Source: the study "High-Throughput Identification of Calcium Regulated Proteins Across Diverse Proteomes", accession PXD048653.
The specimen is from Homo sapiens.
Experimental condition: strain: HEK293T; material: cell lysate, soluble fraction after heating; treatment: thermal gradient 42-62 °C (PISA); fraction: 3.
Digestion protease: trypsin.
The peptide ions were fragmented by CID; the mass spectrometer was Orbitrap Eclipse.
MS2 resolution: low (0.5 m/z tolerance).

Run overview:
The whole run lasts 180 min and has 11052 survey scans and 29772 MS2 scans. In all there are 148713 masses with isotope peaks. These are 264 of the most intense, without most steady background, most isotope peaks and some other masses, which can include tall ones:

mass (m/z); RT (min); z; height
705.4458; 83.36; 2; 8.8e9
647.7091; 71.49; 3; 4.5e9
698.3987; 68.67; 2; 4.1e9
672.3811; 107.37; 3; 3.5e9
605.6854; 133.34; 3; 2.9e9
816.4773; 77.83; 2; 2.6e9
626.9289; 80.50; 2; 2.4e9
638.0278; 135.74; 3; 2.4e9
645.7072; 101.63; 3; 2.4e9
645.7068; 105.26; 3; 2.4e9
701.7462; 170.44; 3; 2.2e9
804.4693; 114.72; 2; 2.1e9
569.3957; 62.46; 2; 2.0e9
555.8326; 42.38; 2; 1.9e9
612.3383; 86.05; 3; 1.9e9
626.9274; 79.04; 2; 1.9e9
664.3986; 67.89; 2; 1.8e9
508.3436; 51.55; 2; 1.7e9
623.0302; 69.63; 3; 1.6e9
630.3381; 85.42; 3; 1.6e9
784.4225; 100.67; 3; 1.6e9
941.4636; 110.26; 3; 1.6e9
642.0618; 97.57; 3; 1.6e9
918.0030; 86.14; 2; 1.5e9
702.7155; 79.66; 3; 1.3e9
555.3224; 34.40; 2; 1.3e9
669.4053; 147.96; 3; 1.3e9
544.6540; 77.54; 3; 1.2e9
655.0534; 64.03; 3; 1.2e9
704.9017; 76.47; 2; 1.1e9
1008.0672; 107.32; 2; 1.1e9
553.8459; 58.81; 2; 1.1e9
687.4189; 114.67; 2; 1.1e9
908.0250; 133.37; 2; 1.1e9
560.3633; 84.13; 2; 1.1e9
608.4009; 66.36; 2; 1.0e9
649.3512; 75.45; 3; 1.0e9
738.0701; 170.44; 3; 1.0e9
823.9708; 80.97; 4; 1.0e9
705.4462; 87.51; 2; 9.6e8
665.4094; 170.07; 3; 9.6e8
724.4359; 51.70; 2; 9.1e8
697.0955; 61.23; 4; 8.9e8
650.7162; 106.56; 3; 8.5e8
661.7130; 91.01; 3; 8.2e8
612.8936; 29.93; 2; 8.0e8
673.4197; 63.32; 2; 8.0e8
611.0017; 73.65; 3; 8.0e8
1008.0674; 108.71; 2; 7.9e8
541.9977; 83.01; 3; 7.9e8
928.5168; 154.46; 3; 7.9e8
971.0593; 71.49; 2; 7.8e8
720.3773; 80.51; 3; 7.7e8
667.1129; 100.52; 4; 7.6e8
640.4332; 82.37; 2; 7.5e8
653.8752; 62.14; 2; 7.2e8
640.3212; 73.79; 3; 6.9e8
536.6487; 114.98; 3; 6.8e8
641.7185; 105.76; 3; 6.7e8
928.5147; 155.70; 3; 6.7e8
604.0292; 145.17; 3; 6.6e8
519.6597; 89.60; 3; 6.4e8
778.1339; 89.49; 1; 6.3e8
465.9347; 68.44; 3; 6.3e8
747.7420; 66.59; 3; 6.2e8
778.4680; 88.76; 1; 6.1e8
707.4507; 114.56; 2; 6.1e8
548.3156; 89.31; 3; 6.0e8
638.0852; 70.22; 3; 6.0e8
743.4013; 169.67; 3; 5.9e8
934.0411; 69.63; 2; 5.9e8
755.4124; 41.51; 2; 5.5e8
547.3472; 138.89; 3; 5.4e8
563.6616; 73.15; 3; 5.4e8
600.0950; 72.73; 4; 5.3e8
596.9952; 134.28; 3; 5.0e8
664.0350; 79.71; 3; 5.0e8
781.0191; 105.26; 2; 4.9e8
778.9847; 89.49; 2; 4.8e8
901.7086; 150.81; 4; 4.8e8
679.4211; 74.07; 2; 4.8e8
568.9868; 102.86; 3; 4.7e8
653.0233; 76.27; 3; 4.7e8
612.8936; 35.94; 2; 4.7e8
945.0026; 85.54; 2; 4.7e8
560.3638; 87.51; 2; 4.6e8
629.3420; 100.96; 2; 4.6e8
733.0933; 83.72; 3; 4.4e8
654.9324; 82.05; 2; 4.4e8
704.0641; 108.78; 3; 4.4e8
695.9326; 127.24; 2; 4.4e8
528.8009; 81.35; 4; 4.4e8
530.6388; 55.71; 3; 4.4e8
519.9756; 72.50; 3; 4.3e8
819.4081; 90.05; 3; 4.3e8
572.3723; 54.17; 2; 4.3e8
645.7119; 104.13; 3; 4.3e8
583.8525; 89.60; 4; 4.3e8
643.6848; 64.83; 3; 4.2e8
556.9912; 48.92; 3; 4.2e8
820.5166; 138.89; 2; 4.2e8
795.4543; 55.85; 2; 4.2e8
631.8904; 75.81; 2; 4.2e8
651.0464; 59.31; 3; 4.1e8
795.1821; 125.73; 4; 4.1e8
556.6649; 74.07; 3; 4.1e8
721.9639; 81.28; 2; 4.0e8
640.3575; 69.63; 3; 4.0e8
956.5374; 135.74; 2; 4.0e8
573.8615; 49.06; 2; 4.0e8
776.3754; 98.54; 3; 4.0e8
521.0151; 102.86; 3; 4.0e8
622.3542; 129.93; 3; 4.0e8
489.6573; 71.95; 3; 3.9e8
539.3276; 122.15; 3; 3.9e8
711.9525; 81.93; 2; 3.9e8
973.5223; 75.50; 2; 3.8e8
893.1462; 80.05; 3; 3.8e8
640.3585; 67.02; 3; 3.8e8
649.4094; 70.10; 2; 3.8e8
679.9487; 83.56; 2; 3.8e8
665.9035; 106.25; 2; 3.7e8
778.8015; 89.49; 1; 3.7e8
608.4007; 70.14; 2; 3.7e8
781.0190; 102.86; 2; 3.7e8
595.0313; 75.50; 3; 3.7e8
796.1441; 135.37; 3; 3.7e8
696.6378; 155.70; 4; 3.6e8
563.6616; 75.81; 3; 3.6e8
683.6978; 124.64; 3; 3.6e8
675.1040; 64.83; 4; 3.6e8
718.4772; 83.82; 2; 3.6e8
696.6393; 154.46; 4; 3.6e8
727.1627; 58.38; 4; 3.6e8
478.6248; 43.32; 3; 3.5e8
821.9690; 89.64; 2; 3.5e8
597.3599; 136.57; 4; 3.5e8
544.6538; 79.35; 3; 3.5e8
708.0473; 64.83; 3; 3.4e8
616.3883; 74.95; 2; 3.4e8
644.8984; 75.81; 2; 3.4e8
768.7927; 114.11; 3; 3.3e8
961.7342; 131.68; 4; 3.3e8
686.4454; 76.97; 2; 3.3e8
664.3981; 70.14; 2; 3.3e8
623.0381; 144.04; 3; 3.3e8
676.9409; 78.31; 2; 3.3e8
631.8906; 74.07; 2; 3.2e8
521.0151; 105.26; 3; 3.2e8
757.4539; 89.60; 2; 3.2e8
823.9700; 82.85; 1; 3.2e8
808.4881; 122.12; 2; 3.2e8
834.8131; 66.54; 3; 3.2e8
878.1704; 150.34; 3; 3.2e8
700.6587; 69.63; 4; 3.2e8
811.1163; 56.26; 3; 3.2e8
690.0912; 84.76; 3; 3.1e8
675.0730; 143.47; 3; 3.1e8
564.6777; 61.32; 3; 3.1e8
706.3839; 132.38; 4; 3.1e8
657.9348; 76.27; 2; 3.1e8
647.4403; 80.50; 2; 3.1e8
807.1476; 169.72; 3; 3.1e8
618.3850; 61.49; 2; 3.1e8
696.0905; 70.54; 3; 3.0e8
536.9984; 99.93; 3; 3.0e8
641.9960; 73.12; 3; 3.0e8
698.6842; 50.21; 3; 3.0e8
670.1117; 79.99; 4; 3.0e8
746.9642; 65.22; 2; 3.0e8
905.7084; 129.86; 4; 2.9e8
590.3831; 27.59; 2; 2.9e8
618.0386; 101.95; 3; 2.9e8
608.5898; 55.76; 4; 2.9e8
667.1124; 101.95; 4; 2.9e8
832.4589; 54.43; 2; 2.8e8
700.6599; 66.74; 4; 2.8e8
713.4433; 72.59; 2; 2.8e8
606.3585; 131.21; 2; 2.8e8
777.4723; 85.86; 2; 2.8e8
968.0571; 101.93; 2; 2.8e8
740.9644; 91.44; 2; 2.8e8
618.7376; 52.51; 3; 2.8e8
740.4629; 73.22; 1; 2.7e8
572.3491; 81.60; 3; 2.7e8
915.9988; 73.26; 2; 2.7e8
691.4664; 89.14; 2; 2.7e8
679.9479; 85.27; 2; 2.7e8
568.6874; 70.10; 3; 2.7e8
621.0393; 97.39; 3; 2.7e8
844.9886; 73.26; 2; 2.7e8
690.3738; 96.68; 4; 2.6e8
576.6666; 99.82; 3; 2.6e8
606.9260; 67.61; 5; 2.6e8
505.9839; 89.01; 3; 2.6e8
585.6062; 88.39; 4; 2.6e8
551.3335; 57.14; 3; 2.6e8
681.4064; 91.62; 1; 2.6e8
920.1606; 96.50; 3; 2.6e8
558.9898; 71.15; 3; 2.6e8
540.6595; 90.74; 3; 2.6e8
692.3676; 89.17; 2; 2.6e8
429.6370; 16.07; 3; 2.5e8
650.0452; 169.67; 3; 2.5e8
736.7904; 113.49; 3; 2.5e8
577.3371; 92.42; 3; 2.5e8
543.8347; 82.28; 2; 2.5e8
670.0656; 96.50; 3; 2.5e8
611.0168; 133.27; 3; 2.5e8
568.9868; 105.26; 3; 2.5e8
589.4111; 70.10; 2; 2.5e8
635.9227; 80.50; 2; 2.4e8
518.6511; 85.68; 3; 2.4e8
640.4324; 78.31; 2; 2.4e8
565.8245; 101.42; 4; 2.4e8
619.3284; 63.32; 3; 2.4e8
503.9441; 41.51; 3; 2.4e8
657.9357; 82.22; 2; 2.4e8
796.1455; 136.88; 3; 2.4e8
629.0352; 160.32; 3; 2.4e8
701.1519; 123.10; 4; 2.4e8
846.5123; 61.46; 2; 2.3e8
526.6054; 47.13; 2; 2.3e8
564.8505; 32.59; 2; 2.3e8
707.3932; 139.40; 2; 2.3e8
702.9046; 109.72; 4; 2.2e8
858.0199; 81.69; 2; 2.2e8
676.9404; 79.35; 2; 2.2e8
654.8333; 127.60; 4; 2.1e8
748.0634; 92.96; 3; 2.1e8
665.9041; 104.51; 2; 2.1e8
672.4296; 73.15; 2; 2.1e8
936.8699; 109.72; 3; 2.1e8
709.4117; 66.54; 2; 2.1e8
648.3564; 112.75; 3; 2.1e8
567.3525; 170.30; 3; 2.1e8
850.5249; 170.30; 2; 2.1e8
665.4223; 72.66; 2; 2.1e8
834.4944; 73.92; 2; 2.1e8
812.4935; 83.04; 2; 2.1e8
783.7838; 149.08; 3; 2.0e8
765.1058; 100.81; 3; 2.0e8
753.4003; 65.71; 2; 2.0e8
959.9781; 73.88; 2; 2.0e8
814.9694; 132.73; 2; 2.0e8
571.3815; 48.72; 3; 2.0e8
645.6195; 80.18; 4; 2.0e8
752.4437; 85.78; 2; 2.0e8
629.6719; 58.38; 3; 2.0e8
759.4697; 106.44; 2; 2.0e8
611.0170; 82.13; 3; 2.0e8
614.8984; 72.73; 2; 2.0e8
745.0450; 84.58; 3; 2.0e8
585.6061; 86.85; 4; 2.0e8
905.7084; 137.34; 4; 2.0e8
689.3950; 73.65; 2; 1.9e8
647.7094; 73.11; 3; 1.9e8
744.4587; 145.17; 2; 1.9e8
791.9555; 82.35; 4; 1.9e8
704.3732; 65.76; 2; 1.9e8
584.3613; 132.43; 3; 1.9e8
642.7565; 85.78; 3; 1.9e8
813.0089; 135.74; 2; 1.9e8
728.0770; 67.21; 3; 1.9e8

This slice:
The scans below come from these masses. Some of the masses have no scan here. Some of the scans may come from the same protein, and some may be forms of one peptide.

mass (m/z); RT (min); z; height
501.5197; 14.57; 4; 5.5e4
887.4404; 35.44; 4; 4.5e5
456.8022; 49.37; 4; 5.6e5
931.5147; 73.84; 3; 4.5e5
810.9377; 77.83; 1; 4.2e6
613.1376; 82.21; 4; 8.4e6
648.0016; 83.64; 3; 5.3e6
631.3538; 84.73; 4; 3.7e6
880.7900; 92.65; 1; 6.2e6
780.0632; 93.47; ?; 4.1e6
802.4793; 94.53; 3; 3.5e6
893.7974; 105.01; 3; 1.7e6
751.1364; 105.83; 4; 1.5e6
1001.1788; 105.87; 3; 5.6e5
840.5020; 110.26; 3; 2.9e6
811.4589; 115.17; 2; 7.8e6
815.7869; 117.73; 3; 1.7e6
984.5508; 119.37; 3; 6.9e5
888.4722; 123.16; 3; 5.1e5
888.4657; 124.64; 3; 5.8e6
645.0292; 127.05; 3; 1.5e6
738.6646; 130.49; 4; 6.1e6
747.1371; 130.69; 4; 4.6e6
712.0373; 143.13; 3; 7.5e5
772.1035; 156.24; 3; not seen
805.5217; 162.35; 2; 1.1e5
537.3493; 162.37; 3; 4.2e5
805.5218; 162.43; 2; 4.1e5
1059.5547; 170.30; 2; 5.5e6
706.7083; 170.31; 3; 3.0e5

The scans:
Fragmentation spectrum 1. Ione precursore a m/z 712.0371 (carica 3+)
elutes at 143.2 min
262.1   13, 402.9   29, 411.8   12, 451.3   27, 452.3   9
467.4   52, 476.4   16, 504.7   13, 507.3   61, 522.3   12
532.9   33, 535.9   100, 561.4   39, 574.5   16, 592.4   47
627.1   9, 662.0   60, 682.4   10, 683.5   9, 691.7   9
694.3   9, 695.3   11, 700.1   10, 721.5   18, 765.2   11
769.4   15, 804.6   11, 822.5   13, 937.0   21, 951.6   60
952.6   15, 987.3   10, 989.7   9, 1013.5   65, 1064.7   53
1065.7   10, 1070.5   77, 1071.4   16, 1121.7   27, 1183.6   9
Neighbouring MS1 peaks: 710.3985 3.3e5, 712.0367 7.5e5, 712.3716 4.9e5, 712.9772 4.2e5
Peak assignments: [(262.1, "y2"), (411.8, "b5(2+)"), (476.4, "b6(2+)"), (507.3, "y8(2+)"), (522.3, "y4"), (532.9, "b7(2+)"), (535.9, "y9(2+)"), (561.4, "b8(2+)"), (574.5, "b3"), (592.4, "y10(2+)"), (682.4, "y5"), (721.5, "b4"), (769.4, "y6"), (804.6, "b5-H2O"), (822.5, "b5"), (937.0, "b14(2+)"), (951.6, "b6"), (952.6, "b6 iso1"), (1013.5, "y8"), (1064.7, "b7"), (1065.7, "b7 iso1"), (1070.5, "y9"), (1071.4, "y9 iso1"), (1121.7, "b8"), (1183.6, "y10")]
Candidate: [+304.2071]-VGLFTEIGPM[+15.9949]SC[+57.0215]FISR
P(correct): 0.99
Protein: DNA-directed RNA polymerase II subunit RPB7 (POLR2G, P62487)

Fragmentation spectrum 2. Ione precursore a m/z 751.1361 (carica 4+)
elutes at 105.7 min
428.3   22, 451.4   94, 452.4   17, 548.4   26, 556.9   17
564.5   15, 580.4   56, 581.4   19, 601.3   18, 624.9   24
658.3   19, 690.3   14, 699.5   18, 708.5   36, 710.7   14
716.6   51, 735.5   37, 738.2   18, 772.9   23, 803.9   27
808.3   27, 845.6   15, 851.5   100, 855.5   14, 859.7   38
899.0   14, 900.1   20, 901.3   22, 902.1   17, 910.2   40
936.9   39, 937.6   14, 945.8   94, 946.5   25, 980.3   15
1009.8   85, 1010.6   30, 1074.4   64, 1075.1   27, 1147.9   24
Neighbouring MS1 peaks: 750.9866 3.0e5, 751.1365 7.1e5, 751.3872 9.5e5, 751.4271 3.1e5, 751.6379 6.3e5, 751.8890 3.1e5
Peak assignments: [(428.3, "y4(2+)"), (451.4, "y1"), (452.4, "y1 iso1"), (556.9, "y6(2+)"), (580.4, "y2"), (581.4, "y2 iso1"), (658.3, "b9(2+)"), (708.5, "y3"), (738.2, "b10(2+)"), (855.5, "y4"), (859.7, "b12(2+)"), (901.3, "y12(2+) or b13-H2O(2+)"), (910.2, "b13(2+)"), (945.8, "b14(2+)"), (1009.8, "b15(2+)"), (1074.4, "b16(2+)"), (1147.9, "b17(2+)")]
Candidate: [+304.2071]-LLGYDVHVLC[+57.0215]DQTAQEM[+15.9949]QEK[+304.2071]
P(correct): 0.99
Protein: Caspase-2 (CASP2, P42575)

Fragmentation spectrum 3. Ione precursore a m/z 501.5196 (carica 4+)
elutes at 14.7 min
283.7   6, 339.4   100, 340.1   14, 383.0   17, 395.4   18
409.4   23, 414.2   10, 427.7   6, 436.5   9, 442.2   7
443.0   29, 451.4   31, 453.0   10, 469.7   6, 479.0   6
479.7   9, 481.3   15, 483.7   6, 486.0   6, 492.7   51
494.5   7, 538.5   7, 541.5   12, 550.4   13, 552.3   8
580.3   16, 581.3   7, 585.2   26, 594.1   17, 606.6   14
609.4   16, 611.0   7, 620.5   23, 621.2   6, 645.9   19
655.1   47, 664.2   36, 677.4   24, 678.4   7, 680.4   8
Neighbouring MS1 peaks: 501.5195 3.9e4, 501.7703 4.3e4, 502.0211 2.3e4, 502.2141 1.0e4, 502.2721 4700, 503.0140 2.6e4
Peak assignments: [(339.4, "y3(2+)"), (383.0, "y4(2+)"), (409.4, "b5(2+)"), (414.2, "b9(3+)"), (451.4, "y1"), (453.0, "b6(2+)"), (550.4, "y7(2+)"), (580.3, "y2"), (581.3, "y2 iso1"), (594.1, "y8(2+)"), (620.5, "b9(2+)"), (655.1, "b10-H2O(2+)"), (664.2, "b10(2+)"), (677.4, "y3"), (678.4, "y3 iso1"), (680.4, "b4")]
Candidate: [+304.2071]-FNGGHSPTHSPEK[+304.2071]
P(correct): 0.99
Protein: CD2-associated protein (CD2AP, Q9Y5K6)

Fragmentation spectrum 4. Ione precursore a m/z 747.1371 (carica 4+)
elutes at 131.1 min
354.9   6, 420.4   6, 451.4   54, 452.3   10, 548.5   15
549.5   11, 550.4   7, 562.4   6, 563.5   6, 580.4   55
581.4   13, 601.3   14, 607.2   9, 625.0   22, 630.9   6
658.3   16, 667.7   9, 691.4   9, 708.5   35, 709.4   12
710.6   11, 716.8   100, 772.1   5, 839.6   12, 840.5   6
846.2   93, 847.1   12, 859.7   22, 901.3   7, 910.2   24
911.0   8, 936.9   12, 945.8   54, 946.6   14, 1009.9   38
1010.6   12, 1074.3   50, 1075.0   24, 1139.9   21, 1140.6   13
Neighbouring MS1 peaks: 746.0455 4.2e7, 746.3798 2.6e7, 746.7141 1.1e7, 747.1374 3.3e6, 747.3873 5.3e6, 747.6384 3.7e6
Relative to scan 2, the neutral mass is about 16.00 Da lighter. Recurring here: that scan's b12(2+), b13(2+), b14(2+), b15(2+), b16(2+), y1, y2 and y3. Moved by the same mass, divided by the ion's charge: that scan's b17(2+) to 1139.9, y4 to 839.6, y4(2+) to 420.4.
Peak assignments: [(354.9, "y3(2+)"), (420.4, "y4(2+)"), (451.4, "y1"), (452.3, "y1 iso1"), (562.4, "y2-H2O"), (580.4, "y2"), (581.4, "y2 iso1"), (601.3, "b8(2+)"), (658.3, "b9(2+)"), (691.4, "y3-NH3"), (708.5, "y3"), (709.4, "y3 iso1"), (839.6, "y4"), (840.5, "y4 iso1"), (859.7, "b12(2+)"), (901.3, "b13-H2O(2+)"), (910.2, "b13(2+)"), (936.9, "b14-H2O(2+) or b14-NH3(2+)"), (945.8, "b14(2+)"), (1009.9, "b15(2+)"), (1074.3, "b16(2+)"), (1139.9, "b17(2+)")]
Candidate: [+304.2071]-LLGYDVHVLC[+57.0215]DQTAQEMQEK[+304.2071]
P(correct): 0.99
Protein: Caspase-2 (CASP2, P42575)

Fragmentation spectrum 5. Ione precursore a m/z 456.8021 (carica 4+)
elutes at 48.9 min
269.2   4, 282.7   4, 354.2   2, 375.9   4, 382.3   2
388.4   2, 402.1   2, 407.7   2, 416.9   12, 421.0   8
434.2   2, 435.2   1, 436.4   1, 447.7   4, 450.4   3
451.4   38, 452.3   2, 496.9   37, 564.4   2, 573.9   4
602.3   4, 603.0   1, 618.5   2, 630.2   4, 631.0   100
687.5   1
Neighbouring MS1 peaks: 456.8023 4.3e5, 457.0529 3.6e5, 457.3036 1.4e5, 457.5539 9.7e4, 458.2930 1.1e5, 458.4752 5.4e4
Peak assignments: [(282.7, "y2(2+)"), (416.9, "y6(2+)"), (451.4, "y1"), (452.3, "y1 iso1"), (496.9, "b4(2+)"), (573.9, "b6(2+)"), (602.3, "b7(2+)"), (631.0, "b8(2+)")]
Candidate: [+304.2071]-K[+304.2071]GVVPGGGLK[+304.2071]
P(correct): 0.99
Protein: Eukaryotic translation initiation factor 3 subunit J (EIF3J, O75822)

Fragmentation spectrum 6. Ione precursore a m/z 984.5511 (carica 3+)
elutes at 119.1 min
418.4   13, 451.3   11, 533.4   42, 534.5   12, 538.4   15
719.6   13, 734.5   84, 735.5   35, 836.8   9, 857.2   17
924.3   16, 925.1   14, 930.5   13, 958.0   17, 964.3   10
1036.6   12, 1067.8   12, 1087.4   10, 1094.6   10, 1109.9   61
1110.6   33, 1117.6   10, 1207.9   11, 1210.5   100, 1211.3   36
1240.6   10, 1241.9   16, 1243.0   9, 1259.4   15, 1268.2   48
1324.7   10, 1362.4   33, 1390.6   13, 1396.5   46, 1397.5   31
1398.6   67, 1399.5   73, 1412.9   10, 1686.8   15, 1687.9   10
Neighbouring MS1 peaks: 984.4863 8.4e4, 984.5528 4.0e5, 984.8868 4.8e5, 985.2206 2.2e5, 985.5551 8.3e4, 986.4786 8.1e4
Peak assignments: [(418.4, "b1"), (451.3, "y1"), (533.4, "b2"), (534.5, "b2 iso1"), (538.4, "y2"), (719.6, "b4"), (734.5, "y4"), (735.5, "y4 iso1"), (924.3, "y11(2+)"), (930.5, "b12(2+)"), (1067.8, "y14(2+)"), (1109.9, "b15(2+)"), (1117.6, "y15(2+)"), (1207.9, "b17(2+)"), (1210.5, "y17(2+)"), (1240.6, "y8")]
Candidate: [+304.2071]-IN[+0.9840]GEVSSISSK[+304.2071]FETEPVSK[+304.2071]
P(correct): 0.95
Protein: CD2-associated protein (CD2AP, Q9Y5K6)

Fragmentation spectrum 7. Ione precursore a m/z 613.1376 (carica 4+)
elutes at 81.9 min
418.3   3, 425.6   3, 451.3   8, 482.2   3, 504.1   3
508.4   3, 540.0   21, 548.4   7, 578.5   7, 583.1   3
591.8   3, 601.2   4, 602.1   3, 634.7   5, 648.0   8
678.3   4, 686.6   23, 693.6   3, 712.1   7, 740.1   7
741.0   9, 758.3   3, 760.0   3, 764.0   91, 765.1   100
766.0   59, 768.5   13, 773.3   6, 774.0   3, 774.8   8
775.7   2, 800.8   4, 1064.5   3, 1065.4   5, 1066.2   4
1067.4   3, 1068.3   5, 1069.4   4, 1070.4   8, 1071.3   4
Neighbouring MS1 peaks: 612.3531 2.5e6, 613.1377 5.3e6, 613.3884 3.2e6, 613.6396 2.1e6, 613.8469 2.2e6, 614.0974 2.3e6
Peak assignments: [(418.3, "b1"), (451.3, "y1"), (540.0, "b4(2+)"), (548.4, "y2"), (578.5, "y7(2+)"), (648.0, "b6(2+)"), (686.6, "y9(2+)"), (712.1, "b7(2+)"), (768.5, "b8(2+)")]
Candidate: [+304.2071]-LK[+304.2071]LDSEQLPLRPK[+304.2071]
P(correct): 0.99
Protein: CD2-associated protein (CD2AP, Q9Y5K6)

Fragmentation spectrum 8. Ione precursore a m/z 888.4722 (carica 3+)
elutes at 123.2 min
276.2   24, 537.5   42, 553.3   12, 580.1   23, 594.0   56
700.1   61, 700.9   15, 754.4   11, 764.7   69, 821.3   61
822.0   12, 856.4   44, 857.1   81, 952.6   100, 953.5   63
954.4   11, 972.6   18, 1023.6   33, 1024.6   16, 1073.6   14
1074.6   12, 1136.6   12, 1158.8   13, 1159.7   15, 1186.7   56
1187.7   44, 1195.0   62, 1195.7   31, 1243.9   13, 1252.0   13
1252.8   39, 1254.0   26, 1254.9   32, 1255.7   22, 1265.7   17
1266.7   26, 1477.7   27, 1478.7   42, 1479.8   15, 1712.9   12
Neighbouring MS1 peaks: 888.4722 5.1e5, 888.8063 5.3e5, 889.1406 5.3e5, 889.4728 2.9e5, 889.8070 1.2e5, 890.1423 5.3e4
Peak assignments: [(276.2, "y2"), (537.5, "b7(2+)"), (594.0, "b8(2+)"), (700.1, "b10(2+)"), (754.4, "y6"), (764.7, "b11(2+)"), (821.3, "b12(2+)"), (856.4, "b13(2+)"), (952.6, "y8"), (953.5, "y8 iso1"), (1023.6, "y9"), (1024.6, "y9 iso1"), (1073.6, "b7"), (1074.6, "b7 iso1"), (1136.6, "y10"), (1158.8, "a8"), (1186.7, "b8"), (1187.7, "b8 iso1"), (1195.0, "b19(2+)"), (1265.7, "y11"), (1266.7, "b9-NH3"), (1477.7, "y13")]
Candidate: [+304.2071]-GRPVPMMIPDELAPTYSLDTR
P(correct): 0.90
Protein: Echinoderm microtubule-associated protein-like 2 (EML2, O95834)

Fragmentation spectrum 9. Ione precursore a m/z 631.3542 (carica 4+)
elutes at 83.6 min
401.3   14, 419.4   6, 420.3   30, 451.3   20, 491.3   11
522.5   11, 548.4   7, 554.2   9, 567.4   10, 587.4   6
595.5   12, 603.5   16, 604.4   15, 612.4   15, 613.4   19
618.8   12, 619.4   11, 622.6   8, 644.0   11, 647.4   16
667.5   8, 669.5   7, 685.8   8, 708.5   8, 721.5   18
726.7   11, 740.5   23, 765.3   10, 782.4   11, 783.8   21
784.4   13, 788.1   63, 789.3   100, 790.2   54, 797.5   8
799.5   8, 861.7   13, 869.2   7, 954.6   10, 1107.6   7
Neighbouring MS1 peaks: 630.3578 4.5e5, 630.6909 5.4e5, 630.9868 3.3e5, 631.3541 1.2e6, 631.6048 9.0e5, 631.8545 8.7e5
Peak assignments: [(401.3, "y7(2+)"), (522.5, "y9(2+)"), (618.8, "b5(2+)"), (644.0, "y11(2+)"), (647.4, "b6(2+)"), (708.5, "y12(2+)"), (740.5, "b7(2+)"), (783.8, "b15(3+)"), (784.4, "y7-NH3"), (788.1, "b8-H2O(2+)"), (861.7, "b9(2+)"), (954.6, "b11(2+)"), (1107.6, "b4")]
Candidate: [+304.2071]-K[+304.2071]LQEEGWLEGELNGRR
P(correct): 0.99
Protein: CD2-associated protein (CD2AP, Q9Y5K6)

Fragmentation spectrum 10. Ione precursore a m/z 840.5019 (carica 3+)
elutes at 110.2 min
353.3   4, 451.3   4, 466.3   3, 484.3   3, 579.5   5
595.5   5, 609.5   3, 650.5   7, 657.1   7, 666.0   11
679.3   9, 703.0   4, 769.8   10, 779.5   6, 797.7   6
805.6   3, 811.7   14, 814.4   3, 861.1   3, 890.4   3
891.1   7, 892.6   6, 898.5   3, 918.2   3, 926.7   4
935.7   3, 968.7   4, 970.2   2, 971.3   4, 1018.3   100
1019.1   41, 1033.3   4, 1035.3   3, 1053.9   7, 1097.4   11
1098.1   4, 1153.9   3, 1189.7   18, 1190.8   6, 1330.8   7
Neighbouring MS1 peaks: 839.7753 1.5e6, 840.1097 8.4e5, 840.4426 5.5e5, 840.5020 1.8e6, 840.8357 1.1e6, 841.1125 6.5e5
Peak assignments: [(451.3, "y1"), (579.5, "y2"), (595.5, "y8(2+)"), (650.5, "y3"), (666.0, "b9(2+)"), (779.5, "y4"), (805.6, "b12-H2O(2+)"), (811.7, "y9(2+)"), (861.1, "y10(2+)"), (892.6, "y5"), (898.5, "b8"), (918.2, "y11(2+)"), (926.7, "b14-H2O(2+)"), (935.7, "b14(2+)"), (968.7, "y12(2+)"), (971.3, "b15(2+)"), (1033.3, "y13(2+)"), (1035.3, "b16(2+)"), (1189.7, "y8"), (1190.8, "y8 iso1"), (1330.8, "b9")]
Candidate: LDIIETNVK[+304.2071]PSILEAQK[+304.2071]
P(correct): 0.99
Protein: Elongator complex protein 1 (ELP1, O95163)

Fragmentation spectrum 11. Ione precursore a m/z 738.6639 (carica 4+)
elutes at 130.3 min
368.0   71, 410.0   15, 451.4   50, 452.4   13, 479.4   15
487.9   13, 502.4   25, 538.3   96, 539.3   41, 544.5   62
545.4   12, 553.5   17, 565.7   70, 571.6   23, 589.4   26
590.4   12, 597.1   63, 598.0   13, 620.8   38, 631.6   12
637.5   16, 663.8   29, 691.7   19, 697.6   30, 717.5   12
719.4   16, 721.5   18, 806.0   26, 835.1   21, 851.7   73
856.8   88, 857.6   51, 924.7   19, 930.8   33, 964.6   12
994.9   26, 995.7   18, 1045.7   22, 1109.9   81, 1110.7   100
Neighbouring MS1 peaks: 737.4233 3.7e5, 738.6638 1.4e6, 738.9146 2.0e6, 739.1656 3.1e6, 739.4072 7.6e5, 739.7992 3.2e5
The same neutral mass as scan 6, in a different charge state, but 11 min later. Shared peaks include scan 6's b4, b15(2+), y1 and y2.
Peak assignments: [(368.0, "y4(2+)"), (410.0, "b5(2+)"), (451.4, "y1"), (452.4, "y1 iso1"), (538.3, "y2"), (539.3, "y2 iso1"), (553.5, "b8(2+)"), (597.1, "b9(2+)"), (620.8, "y8(2+)"), (631.6, "b10-H2O(2+)"), (637.5, "y3"), (717.5, "y4-NH3"), (719.4, "b4"), (856.8, "b11(2+)"), (964.6, "y6"), (994.9, "b13(2+)"), (1109.9, "b15(2+)")]
Candidate: [+304.2071]-IN[+0.9840]GEVSSISSK[+304.2071]FETEPVSK[+304.2071]
P(correct): 0.80
Protein: CD2-associated protein (CD2AP, Q9Y5K6), if the peptide is right

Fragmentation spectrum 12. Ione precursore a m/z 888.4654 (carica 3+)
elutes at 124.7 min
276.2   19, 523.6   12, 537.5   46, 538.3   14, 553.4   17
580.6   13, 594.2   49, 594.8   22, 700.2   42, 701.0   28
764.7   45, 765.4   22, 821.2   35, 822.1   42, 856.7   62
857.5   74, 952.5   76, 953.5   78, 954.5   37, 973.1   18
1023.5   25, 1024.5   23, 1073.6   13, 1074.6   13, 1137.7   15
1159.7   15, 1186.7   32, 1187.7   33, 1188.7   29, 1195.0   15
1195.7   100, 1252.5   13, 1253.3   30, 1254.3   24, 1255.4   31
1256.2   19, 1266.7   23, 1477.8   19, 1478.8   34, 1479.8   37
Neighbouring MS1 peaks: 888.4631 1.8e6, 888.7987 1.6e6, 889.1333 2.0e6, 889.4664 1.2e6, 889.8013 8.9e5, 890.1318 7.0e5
The same precursor as scan 8, but 2 min later. The peaks in common include that scan's b11(2+), b12(2+), b13(2+), b19(2+), y2, y8, y9 and y13.
Peak assignments: [(276.2, "y2"), (537.5, "b7(2+)"), (594.2, "b8(2+)"), (700.2, "b10(2+)"), (764.7, "b11(2+)"), (821.2, "b12(2+)"), (856.7, "b13(2+)"), (952.5, "y8"), (1023.5, "y9"), (1073.6, "b7 or y19(2+)"), (1186.7, "b8"), (1195.0, "b19(2+)"), (1266.7, "b9-NH3"), (1477.8, "y13")]
Candidate: [+304.2071]-GRPVPMMIPDELAPTYSLDTR
P(correct): 0.90
Protein: Echinoderm microtubule-associated protein-like 2 (EML2, O95834)

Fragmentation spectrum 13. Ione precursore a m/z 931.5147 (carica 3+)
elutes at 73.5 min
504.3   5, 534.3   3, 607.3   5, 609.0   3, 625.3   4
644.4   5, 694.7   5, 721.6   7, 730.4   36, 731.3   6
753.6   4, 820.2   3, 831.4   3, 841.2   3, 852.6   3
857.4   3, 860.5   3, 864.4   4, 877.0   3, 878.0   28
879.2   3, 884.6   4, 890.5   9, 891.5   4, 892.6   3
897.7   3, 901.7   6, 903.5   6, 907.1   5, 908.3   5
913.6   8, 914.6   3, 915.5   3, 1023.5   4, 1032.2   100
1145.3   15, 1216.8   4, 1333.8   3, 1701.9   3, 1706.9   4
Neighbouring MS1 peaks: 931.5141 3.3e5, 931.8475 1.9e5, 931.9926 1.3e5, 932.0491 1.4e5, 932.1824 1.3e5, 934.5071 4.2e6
Peak assignments: [(504.3, "y5"), (534.3, "b3"), (644.4, "b11(2+)"), (721.6, "b13-H2O(2+)"), (730.4, "y7"), (731.3, "y7 iso1"), (753.6, "y12(2+)"), (831.4, "b6"), (1032.2, "b16(2+)"), (1145.3, "b18(2+)"), (1216.8, "b10"), (1333.8, "y10")]
Candidate: [+304.2071]-ASAPLSQSGLATANGK[+304.2071]PEPTSIS
P(correct): 0.90
Protein: KAT8 regulatory NSL complex subunit 2 (KANSL2, Q9H9L4)

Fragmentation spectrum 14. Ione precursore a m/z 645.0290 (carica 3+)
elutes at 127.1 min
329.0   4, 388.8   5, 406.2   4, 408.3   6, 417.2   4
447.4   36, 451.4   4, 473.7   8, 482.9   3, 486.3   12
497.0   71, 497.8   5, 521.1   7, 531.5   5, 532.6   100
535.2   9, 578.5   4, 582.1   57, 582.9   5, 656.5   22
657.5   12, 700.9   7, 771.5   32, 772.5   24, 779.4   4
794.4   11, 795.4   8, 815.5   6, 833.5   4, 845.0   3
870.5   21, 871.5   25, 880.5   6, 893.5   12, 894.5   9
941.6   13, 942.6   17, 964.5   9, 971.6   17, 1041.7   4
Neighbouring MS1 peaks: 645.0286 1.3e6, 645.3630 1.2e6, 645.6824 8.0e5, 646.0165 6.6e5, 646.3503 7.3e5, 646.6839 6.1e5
Peak assignments: [(447.4, "b5(2+)"), (497.0, "b6(2+)"), (521.1, "y10(2+)"), (532.6, "b7(2+)"), (582.1, "b8(2+)"), (656.5, "y6"), (657.5, "y6 iso1"), (771.5, "y7"), (794.4, "b4"), (870.5, "y8"), (893.5, "b5"), (941.6, "y9"), (964.5, "a6")]
Candidate: [+304.2071]-C[+57.0215]LSEVVAVDPSILAR
P(correct): 0.99
Protein: Nipped-B-like protein (NIPBL, Q6KC79)

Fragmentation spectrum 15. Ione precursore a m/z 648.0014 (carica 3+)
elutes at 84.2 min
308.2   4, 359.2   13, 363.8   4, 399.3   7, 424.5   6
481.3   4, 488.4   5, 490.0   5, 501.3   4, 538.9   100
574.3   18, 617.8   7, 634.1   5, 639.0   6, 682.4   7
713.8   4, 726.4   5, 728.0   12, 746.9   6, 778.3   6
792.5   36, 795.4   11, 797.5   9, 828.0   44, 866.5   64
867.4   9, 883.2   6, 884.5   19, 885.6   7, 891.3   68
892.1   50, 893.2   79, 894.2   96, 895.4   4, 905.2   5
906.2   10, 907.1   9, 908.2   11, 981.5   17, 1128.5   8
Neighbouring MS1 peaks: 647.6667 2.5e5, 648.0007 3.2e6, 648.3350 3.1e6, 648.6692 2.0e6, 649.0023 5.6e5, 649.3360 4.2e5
Peak assignments: [(308.2, "b3(2+)"), (359.2, "y3"), (481.3, "b6(2+)"), (488.4, "y4"), (501.3, "b2-NH3"), (538.9, "b7(2+)"), (574.3, "b8(2+)"), (639.0, "b9-H2O(2+)"), (726.4, "b4-NH3"), (728.0, "b10(2+)"), (778.3, "y6-NH3"), (792.5, "b11(2+)"), (795.4, "y6"), (797.5, "b5-NH3"), (828.0, "b12(2+)"), (866.5, "y7"), (867.4, "y7 iso1"), (884.5, "b13(2+)"), (981.5, "y8"), (1128.5, "y9")]
Candidate: [+304.2071]-RGPQAFDAFC[+57.0215]EALR
P(correct): 0.99
Protein: Caspase-2 (CASP2, P42575)

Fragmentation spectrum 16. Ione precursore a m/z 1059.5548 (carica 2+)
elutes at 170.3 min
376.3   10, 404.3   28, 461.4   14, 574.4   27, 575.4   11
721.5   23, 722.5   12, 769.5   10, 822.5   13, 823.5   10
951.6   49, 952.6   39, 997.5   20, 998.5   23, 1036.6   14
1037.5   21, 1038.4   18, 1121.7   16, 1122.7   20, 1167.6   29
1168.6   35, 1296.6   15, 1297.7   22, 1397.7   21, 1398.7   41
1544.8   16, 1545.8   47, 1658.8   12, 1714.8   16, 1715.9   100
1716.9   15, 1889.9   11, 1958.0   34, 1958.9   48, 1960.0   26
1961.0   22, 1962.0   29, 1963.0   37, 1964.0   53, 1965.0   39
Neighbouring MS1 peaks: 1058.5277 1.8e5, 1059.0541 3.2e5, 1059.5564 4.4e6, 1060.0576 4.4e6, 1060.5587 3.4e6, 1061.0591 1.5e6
Against scan 1, the neutral mass is about 15.99 Da lighter. The peaks in common include that scan's b3, b4, b5, b6, b8 and y6. Moved by the same mass: scan 1's y8 to 997.5, y10 to 1167.6.
Peak assignments: [(376.3, "a1"), (404.3, "b1"), (461.4, "b2"), (574.4, "b3"), (575.4, "b3 iso1"), (721.5, "b4"), (722.5, "b4 iso1"), (769.5, "y6"), (822.5, "b5"), (951.6, "b6"), (997.5, "y8"), (1036.6, "a7 or y9-H2O"), (1037.5, "y9-NH3"), (1038.4, "y9-NH3 iso1"), (1121.7, "b8"), (1167.6, "y10"), (1296.6, "y11"), (1397.7, "y12"), (1544.8, "y13"), (1714.8, "y15")]
Candidate: [+304.2071]-VGLFTEIGPMSC[+57.0215]FISR
P(correct): 0.99
Protein: DNA-directed RNA polymerase II subunit RPB7 (POLR2G, P62487)

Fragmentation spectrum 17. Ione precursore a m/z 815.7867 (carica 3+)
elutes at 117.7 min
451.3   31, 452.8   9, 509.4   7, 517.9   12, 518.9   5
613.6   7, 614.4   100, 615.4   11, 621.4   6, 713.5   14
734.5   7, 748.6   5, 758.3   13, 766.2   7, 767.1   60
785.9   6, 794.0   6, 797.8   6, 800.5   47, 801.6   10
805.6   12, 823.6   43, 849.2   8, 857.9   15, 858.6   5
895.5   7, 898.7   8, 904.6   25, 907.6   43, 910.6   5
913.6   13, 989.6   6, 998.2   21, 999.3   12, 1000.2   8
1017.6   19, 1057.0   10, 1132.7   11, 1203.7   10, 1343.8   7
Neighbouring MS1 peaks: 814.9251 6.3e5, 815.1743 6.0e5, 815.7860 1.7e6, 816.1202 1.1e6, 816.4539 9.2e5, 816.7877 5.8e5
Peak assignments: [(451.3, "y1"), (509.4, "b7(2+)"), (614.4, "y2"), (615.4, "y2 iso1"), (621.4, "b3"), (713.5, "y3"), (734.5, "b4"), (767.1, "b12(2+)"), (800.5, "y4"), (801.6, "y4 iso1"), (805.6, "b5"), (823.6, "b13(2+)"), (857.9, "b14-H2O(2+)"), (904.6, "b6"), (907.6, "b15-H2O(2+)"), (913.6, "y5"), (998.2, "b16(2+)"), (1017.6, "b7"), (1132.7, "b8"), (1203.7, "b9")]
Candidate: [+304.2071]-SNDLAVLDASNQISVYK[+304.2071]
P(correct): 0.99
Protein: Elongator complex protein 1 (ELP1, O95163)

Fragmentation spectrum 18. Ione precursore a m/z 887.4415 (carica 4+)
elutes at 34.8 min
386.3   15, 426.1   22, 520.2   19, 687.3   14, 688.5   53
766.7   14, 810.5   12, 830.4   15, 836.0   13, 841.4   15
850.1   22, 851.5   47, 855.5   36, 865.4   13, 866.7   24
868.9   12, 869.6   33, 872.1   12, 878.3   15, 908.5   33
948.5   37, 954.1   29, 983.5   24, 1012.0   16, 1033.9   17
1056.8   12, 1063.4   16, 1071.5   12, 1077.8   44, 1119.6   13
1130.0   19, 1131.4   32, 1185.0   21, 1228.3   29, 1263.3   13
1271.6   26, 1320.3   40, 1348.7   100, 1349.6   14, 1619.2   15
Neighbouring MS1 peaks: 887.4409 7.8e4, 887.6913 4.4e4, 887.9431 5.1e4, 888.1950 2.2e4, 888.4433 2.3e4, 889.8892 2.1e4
Peak assignments: [(386.3, "y3"), (520.2, "b3"), (688.5, "b5"), (851.5, "b6"), (908.5, "b7"), (954.1, "y23(3+)"), (983.5, "y14(2+)"), (1033.9, "y15(2+)"), (1077.8, "y16(2+)"), (1185.0, "y18(2+)"), (1228.3, "y19(2+)"), (1271.6, "y20(2+)"), (1320.3, "y21(2+)"), (1348.7, "y22(2+)")]
Candidate: [+304.2071]-TGGPAYGPSSDVSTASETESEK[+304.2071]REEPNR
P(correct): 0.90
Protein: RNA-binding protein FXR2 (FXR2, P51116)

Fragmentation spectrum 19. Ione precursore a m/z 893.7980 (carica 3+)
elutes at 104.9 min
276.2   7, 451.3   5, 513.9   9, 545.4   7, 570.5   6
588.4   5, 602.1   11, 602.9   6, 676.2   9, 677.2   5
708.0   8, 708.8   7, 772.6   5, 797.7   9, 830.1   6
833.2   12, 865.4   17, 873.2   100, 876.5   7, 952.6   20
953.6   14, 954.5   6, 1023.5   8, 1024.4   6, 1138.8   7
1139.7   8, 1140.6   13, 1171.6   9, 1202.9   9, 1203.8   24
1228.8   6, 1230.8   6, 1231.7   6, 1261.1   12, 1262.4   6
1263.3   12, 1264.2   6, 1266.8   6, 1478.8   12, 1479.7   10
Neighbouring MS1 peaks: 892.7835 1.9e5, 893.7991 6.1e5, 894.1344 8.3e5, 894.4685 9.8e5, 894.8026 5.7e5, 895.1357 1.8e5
Peak assignments: [(276.2, "y2"), (545.4, "b7(2+)"), (602.1, "b8(2+)"), (708.0, "b10(2+)"), (772.6, "b11(2+)"), (952.6, "y8"), (953.6, "y8 iso1"), (1023.5, "y9"), (1024.4, "y9 iso1"), (1202.9, "b19(2+) or b8")]
Candidate: [+304.2071]-GRPVPM[+15.9949]MIPDELAPTYSLDTR
P(correct): 0.45
Alternative assignments: [+304.2071]-GRPVPMM[+15.9949]IPDELAPTYSLDTR (0.45)
Protein: Echinoderm microtubule-associated protein-like 2 (EML2, O95834)

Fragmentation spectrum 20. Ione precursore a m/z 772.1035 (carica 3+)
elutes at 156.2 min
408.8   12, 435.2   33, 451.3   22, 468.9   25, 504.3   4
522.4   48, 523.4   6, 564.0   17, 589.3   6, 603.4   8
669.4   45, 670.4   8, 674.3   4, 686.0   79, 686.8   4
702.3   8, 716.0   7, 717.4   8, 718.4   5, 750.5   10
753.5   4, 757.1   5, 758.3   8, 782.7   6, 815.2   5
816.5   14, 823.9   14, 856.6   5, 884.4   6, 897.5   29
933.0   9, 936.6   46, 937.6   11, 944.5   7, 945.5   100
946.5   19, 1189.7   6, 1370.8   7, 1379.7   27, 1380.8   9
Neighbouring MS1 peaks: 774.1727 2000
Peak assignments: no assignments
Candidate: none found

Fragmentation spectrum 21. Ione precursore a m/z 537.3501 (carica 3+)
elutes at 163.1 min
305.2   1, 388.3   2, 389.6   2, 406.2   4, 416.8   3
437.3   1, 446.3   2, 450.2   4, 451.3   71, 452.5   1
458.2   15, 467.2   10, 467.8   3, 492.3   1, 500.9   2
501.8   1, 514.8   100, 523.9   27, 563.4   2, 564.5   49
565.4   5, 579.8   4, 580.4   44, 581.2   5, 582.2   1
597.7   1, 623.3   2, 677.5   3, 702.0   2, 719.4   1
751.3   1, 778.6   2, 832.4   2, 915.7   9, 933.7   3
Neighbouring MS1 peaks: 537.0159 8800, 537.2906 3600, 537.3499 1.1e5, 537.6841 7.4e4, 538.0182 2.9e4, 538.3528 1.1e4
Peak assignments: [(416.8, "b5(2+)"), (451.3, "y1"), (452.5, "y1 iso1"), (458.2, "b6-H2O(2+)"), (467.2, "b6(2+)"), (514.8, "b7-H2O(2+)"), (523.9, "b7(2+)"), (564.5, "y2"), (565.4, "y2 iso1"), (580.4, "b8(2+)"), (677.5, "y3"), (719.4, "b4"), (778.6, "y4"), (915.7, "b6-H2O"), (933.7, "b6")]
Candidate: [+304.2071]-ATELLTLLK[+304.2071]
P(correct): 0.99
Protein: AP-5 complex subunit zeta-1 (AP5Z1, O43299)

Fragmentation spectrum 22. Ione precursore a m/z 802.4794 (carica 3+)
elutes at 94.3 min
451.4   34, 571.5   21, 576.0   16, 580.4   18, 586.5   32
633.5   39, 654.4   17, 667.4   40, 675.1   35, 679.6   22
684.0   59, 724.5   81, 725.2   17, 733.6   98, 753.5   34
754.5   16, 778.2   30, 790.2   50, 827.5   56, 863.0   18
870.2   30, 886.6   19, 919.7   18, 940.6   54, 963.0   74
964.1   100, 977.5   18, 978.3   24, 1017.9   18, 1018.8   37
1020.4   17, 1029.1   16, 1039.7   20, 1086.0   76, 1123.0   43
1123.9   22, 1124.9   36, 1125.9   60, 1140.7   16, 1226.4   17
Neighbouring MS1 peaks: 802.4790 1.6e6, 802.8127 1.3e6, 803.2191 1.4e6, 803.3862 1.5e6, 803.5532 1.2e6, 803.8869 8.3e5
Peak assignments: [(451.4, "y1"), (580.4, "y2"), (633.5, "b6(2+)"), (667.4, "y3"), (684.0, "b7(2+)"), (733.6, "b8(2+)"), (778.2, "y11(2+)"), (790.2, "b9(2+)"), (827.5, "y4"), (870.2, "b10(2+)"), (940.6, "y5"), (978.3, "b12(2+)"), (1039.7, "y6"), (1140.7, "y7")]
Candidate: [+304.2071]-K[+304.2071]ITNSLTVLC[+57.0215]SEK[+304.2071]
P(correct): 0.99
Protein: Eukaryotic translation initiation factor 3 subunit J (EIF3J, O75822)

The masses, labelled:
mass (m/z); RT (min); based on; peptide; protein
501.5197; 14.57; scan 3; [+304.2071]-FNGGHSPTHSPEK[+304.2071]; CD2AP
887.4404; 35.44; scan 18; [+304.2071]-TGGPAYGPSSDVSTASETESEK[+304.2071]REEPNR; FXR2
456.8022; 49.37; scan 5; [+304.2071]-K[+304.2071]GVVPGGGLK[+304.2071]; EIF3J
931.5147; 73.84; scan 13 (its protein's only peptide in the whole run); [+304.2071]-ASAPLSQSGLATANGK[+304.2071]PEPTSIS; KANSL2 (rests on one peptide)
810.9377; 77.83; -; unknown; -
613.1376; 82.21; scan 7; [+304.2071]-LK[+304.2071]LDSEQLPLRPK[+304.2071]; CD2AP
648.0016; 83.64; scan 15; [+304.2071]-RGPQAFDAFC[+57.0215]EALR; CASP2
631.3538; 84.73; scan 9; [+304.2071]-K[+304.2071]LQEEGWLEGELNGRR; CD2AP
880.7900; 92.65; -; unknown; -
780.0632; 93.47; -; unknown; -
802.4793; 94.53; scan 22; [+304.2071]-K[+304.2071]ITNSLTVLC[+57.0215]SEK[+304.2071]; EIF3J
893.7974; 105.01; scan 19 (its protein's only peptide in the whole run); [+304.2071]-GRPVPM[+15.9949]MIPDELAPTYSLDTR (site uncertain); EML2 (rests on one peptide)
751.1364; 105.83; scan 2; [+304.2071]-LLGYDVHVLC[+57.0215]DQTAQEM[+15.9949]QEK[+304.2071]; CASP2
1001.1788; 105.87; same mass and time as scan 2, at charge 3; [+304.2071]-LLGYDVHVLC[+57.0215]DQTAQEM[+15.9949]QEK[+304.2071]; CASP2
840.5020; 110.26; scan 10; LDIIETNVK[+304.2071]PSILEAQK[+304.2071]; ELP1
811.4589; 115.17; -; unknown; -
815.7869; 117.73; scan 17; [+304.2071]-SNDLAVLDASNQISVYK[+304.2071]; ELP1
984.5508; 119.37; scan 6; [+304.2071]-IN[+0.9840]GEVSSISSK[+304.2071]FETEPVSK[+304.2071]; CD2AP
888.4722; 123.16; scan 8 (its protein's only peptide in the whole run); [+304.2071]-GRPVPMMIPDELAPTYSLDTR; EML2 (rests on one peptide)
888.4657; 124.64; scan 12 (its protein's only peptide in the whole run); [+304.2071]-GRPVPMMIPDELAPTYSLDTR; EML2 (rests on one peptide)
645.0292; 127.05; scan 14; [+304.2071]-C[+57.0215]LSEVVAVDPSILAR; NIPBL
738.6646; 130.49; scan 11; [+304.2071]-IN[+0.9840]GEVSSISSK[+304.2071]FETEPVSK[+304.2071] (uncertain); CD2AP, if the peptide is right
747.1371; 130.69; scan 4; [+304.2071]-LLGYDVHVLC[+57.0215]DQTAQEMQEK[+304.2071]; CASP2
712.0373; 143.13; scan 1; [+304.2071]-VGLFTEIGPM[+15.9949]SC[+57.0215]FISR; POLR2G
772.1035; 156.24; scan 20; unknown; -
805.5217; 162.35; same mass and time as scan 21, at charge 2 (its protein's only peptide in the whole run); [+304.2071]-ATELLTLLK[+304.2071]; AP5Z1 (rests on one peptide)
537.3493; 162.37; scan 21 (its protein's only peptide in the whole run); [+304.2071]-ATELLTLLK[+304.2071]; AP5Z1 (rests on one peptide)
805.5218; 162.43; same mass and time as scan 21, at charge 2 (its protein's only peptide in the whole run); [+304.2071]-ATELLTLLK[+304.2071]; AP5Z1 (rests on one peptide)
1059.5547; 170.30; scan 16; [+304.2071]-VGLFTEIGPMSC[+57.0215]FISR; POLR2G
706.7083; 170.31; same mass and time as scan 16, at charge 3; [+304.2071]-VGLFTEIGPMSC[+57.0215]FISR; POLR2G

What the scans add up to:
- Scans 2, 4 and 15: 2 peptides of Caspase-2 (CASP2, P42575). These scans cover residues 94-107 and 235-254 of its 452 residues.
- Scans 3, 6, 7 and 9: 4 peptides of CD2-associated protein (CD2AP, Q9Y5K6). These scans cover residues 31-46, 426-457 and 505-517 of its 639 residues. Scan 11 may belong here too.
- Scans 5 and 22: 2 peptides of Eukaryotic translation initiation factor 3 subunit J (EIF3J, O75822). These scans cover residues 198-210 and 224-233 of its 258 residues.
- Scans 10 and 17: 2 peptides of Elongator complex protein 1 (ELP1, O95163). These scans cover residues 436-452 and 1102-1118 of its 1332 residues.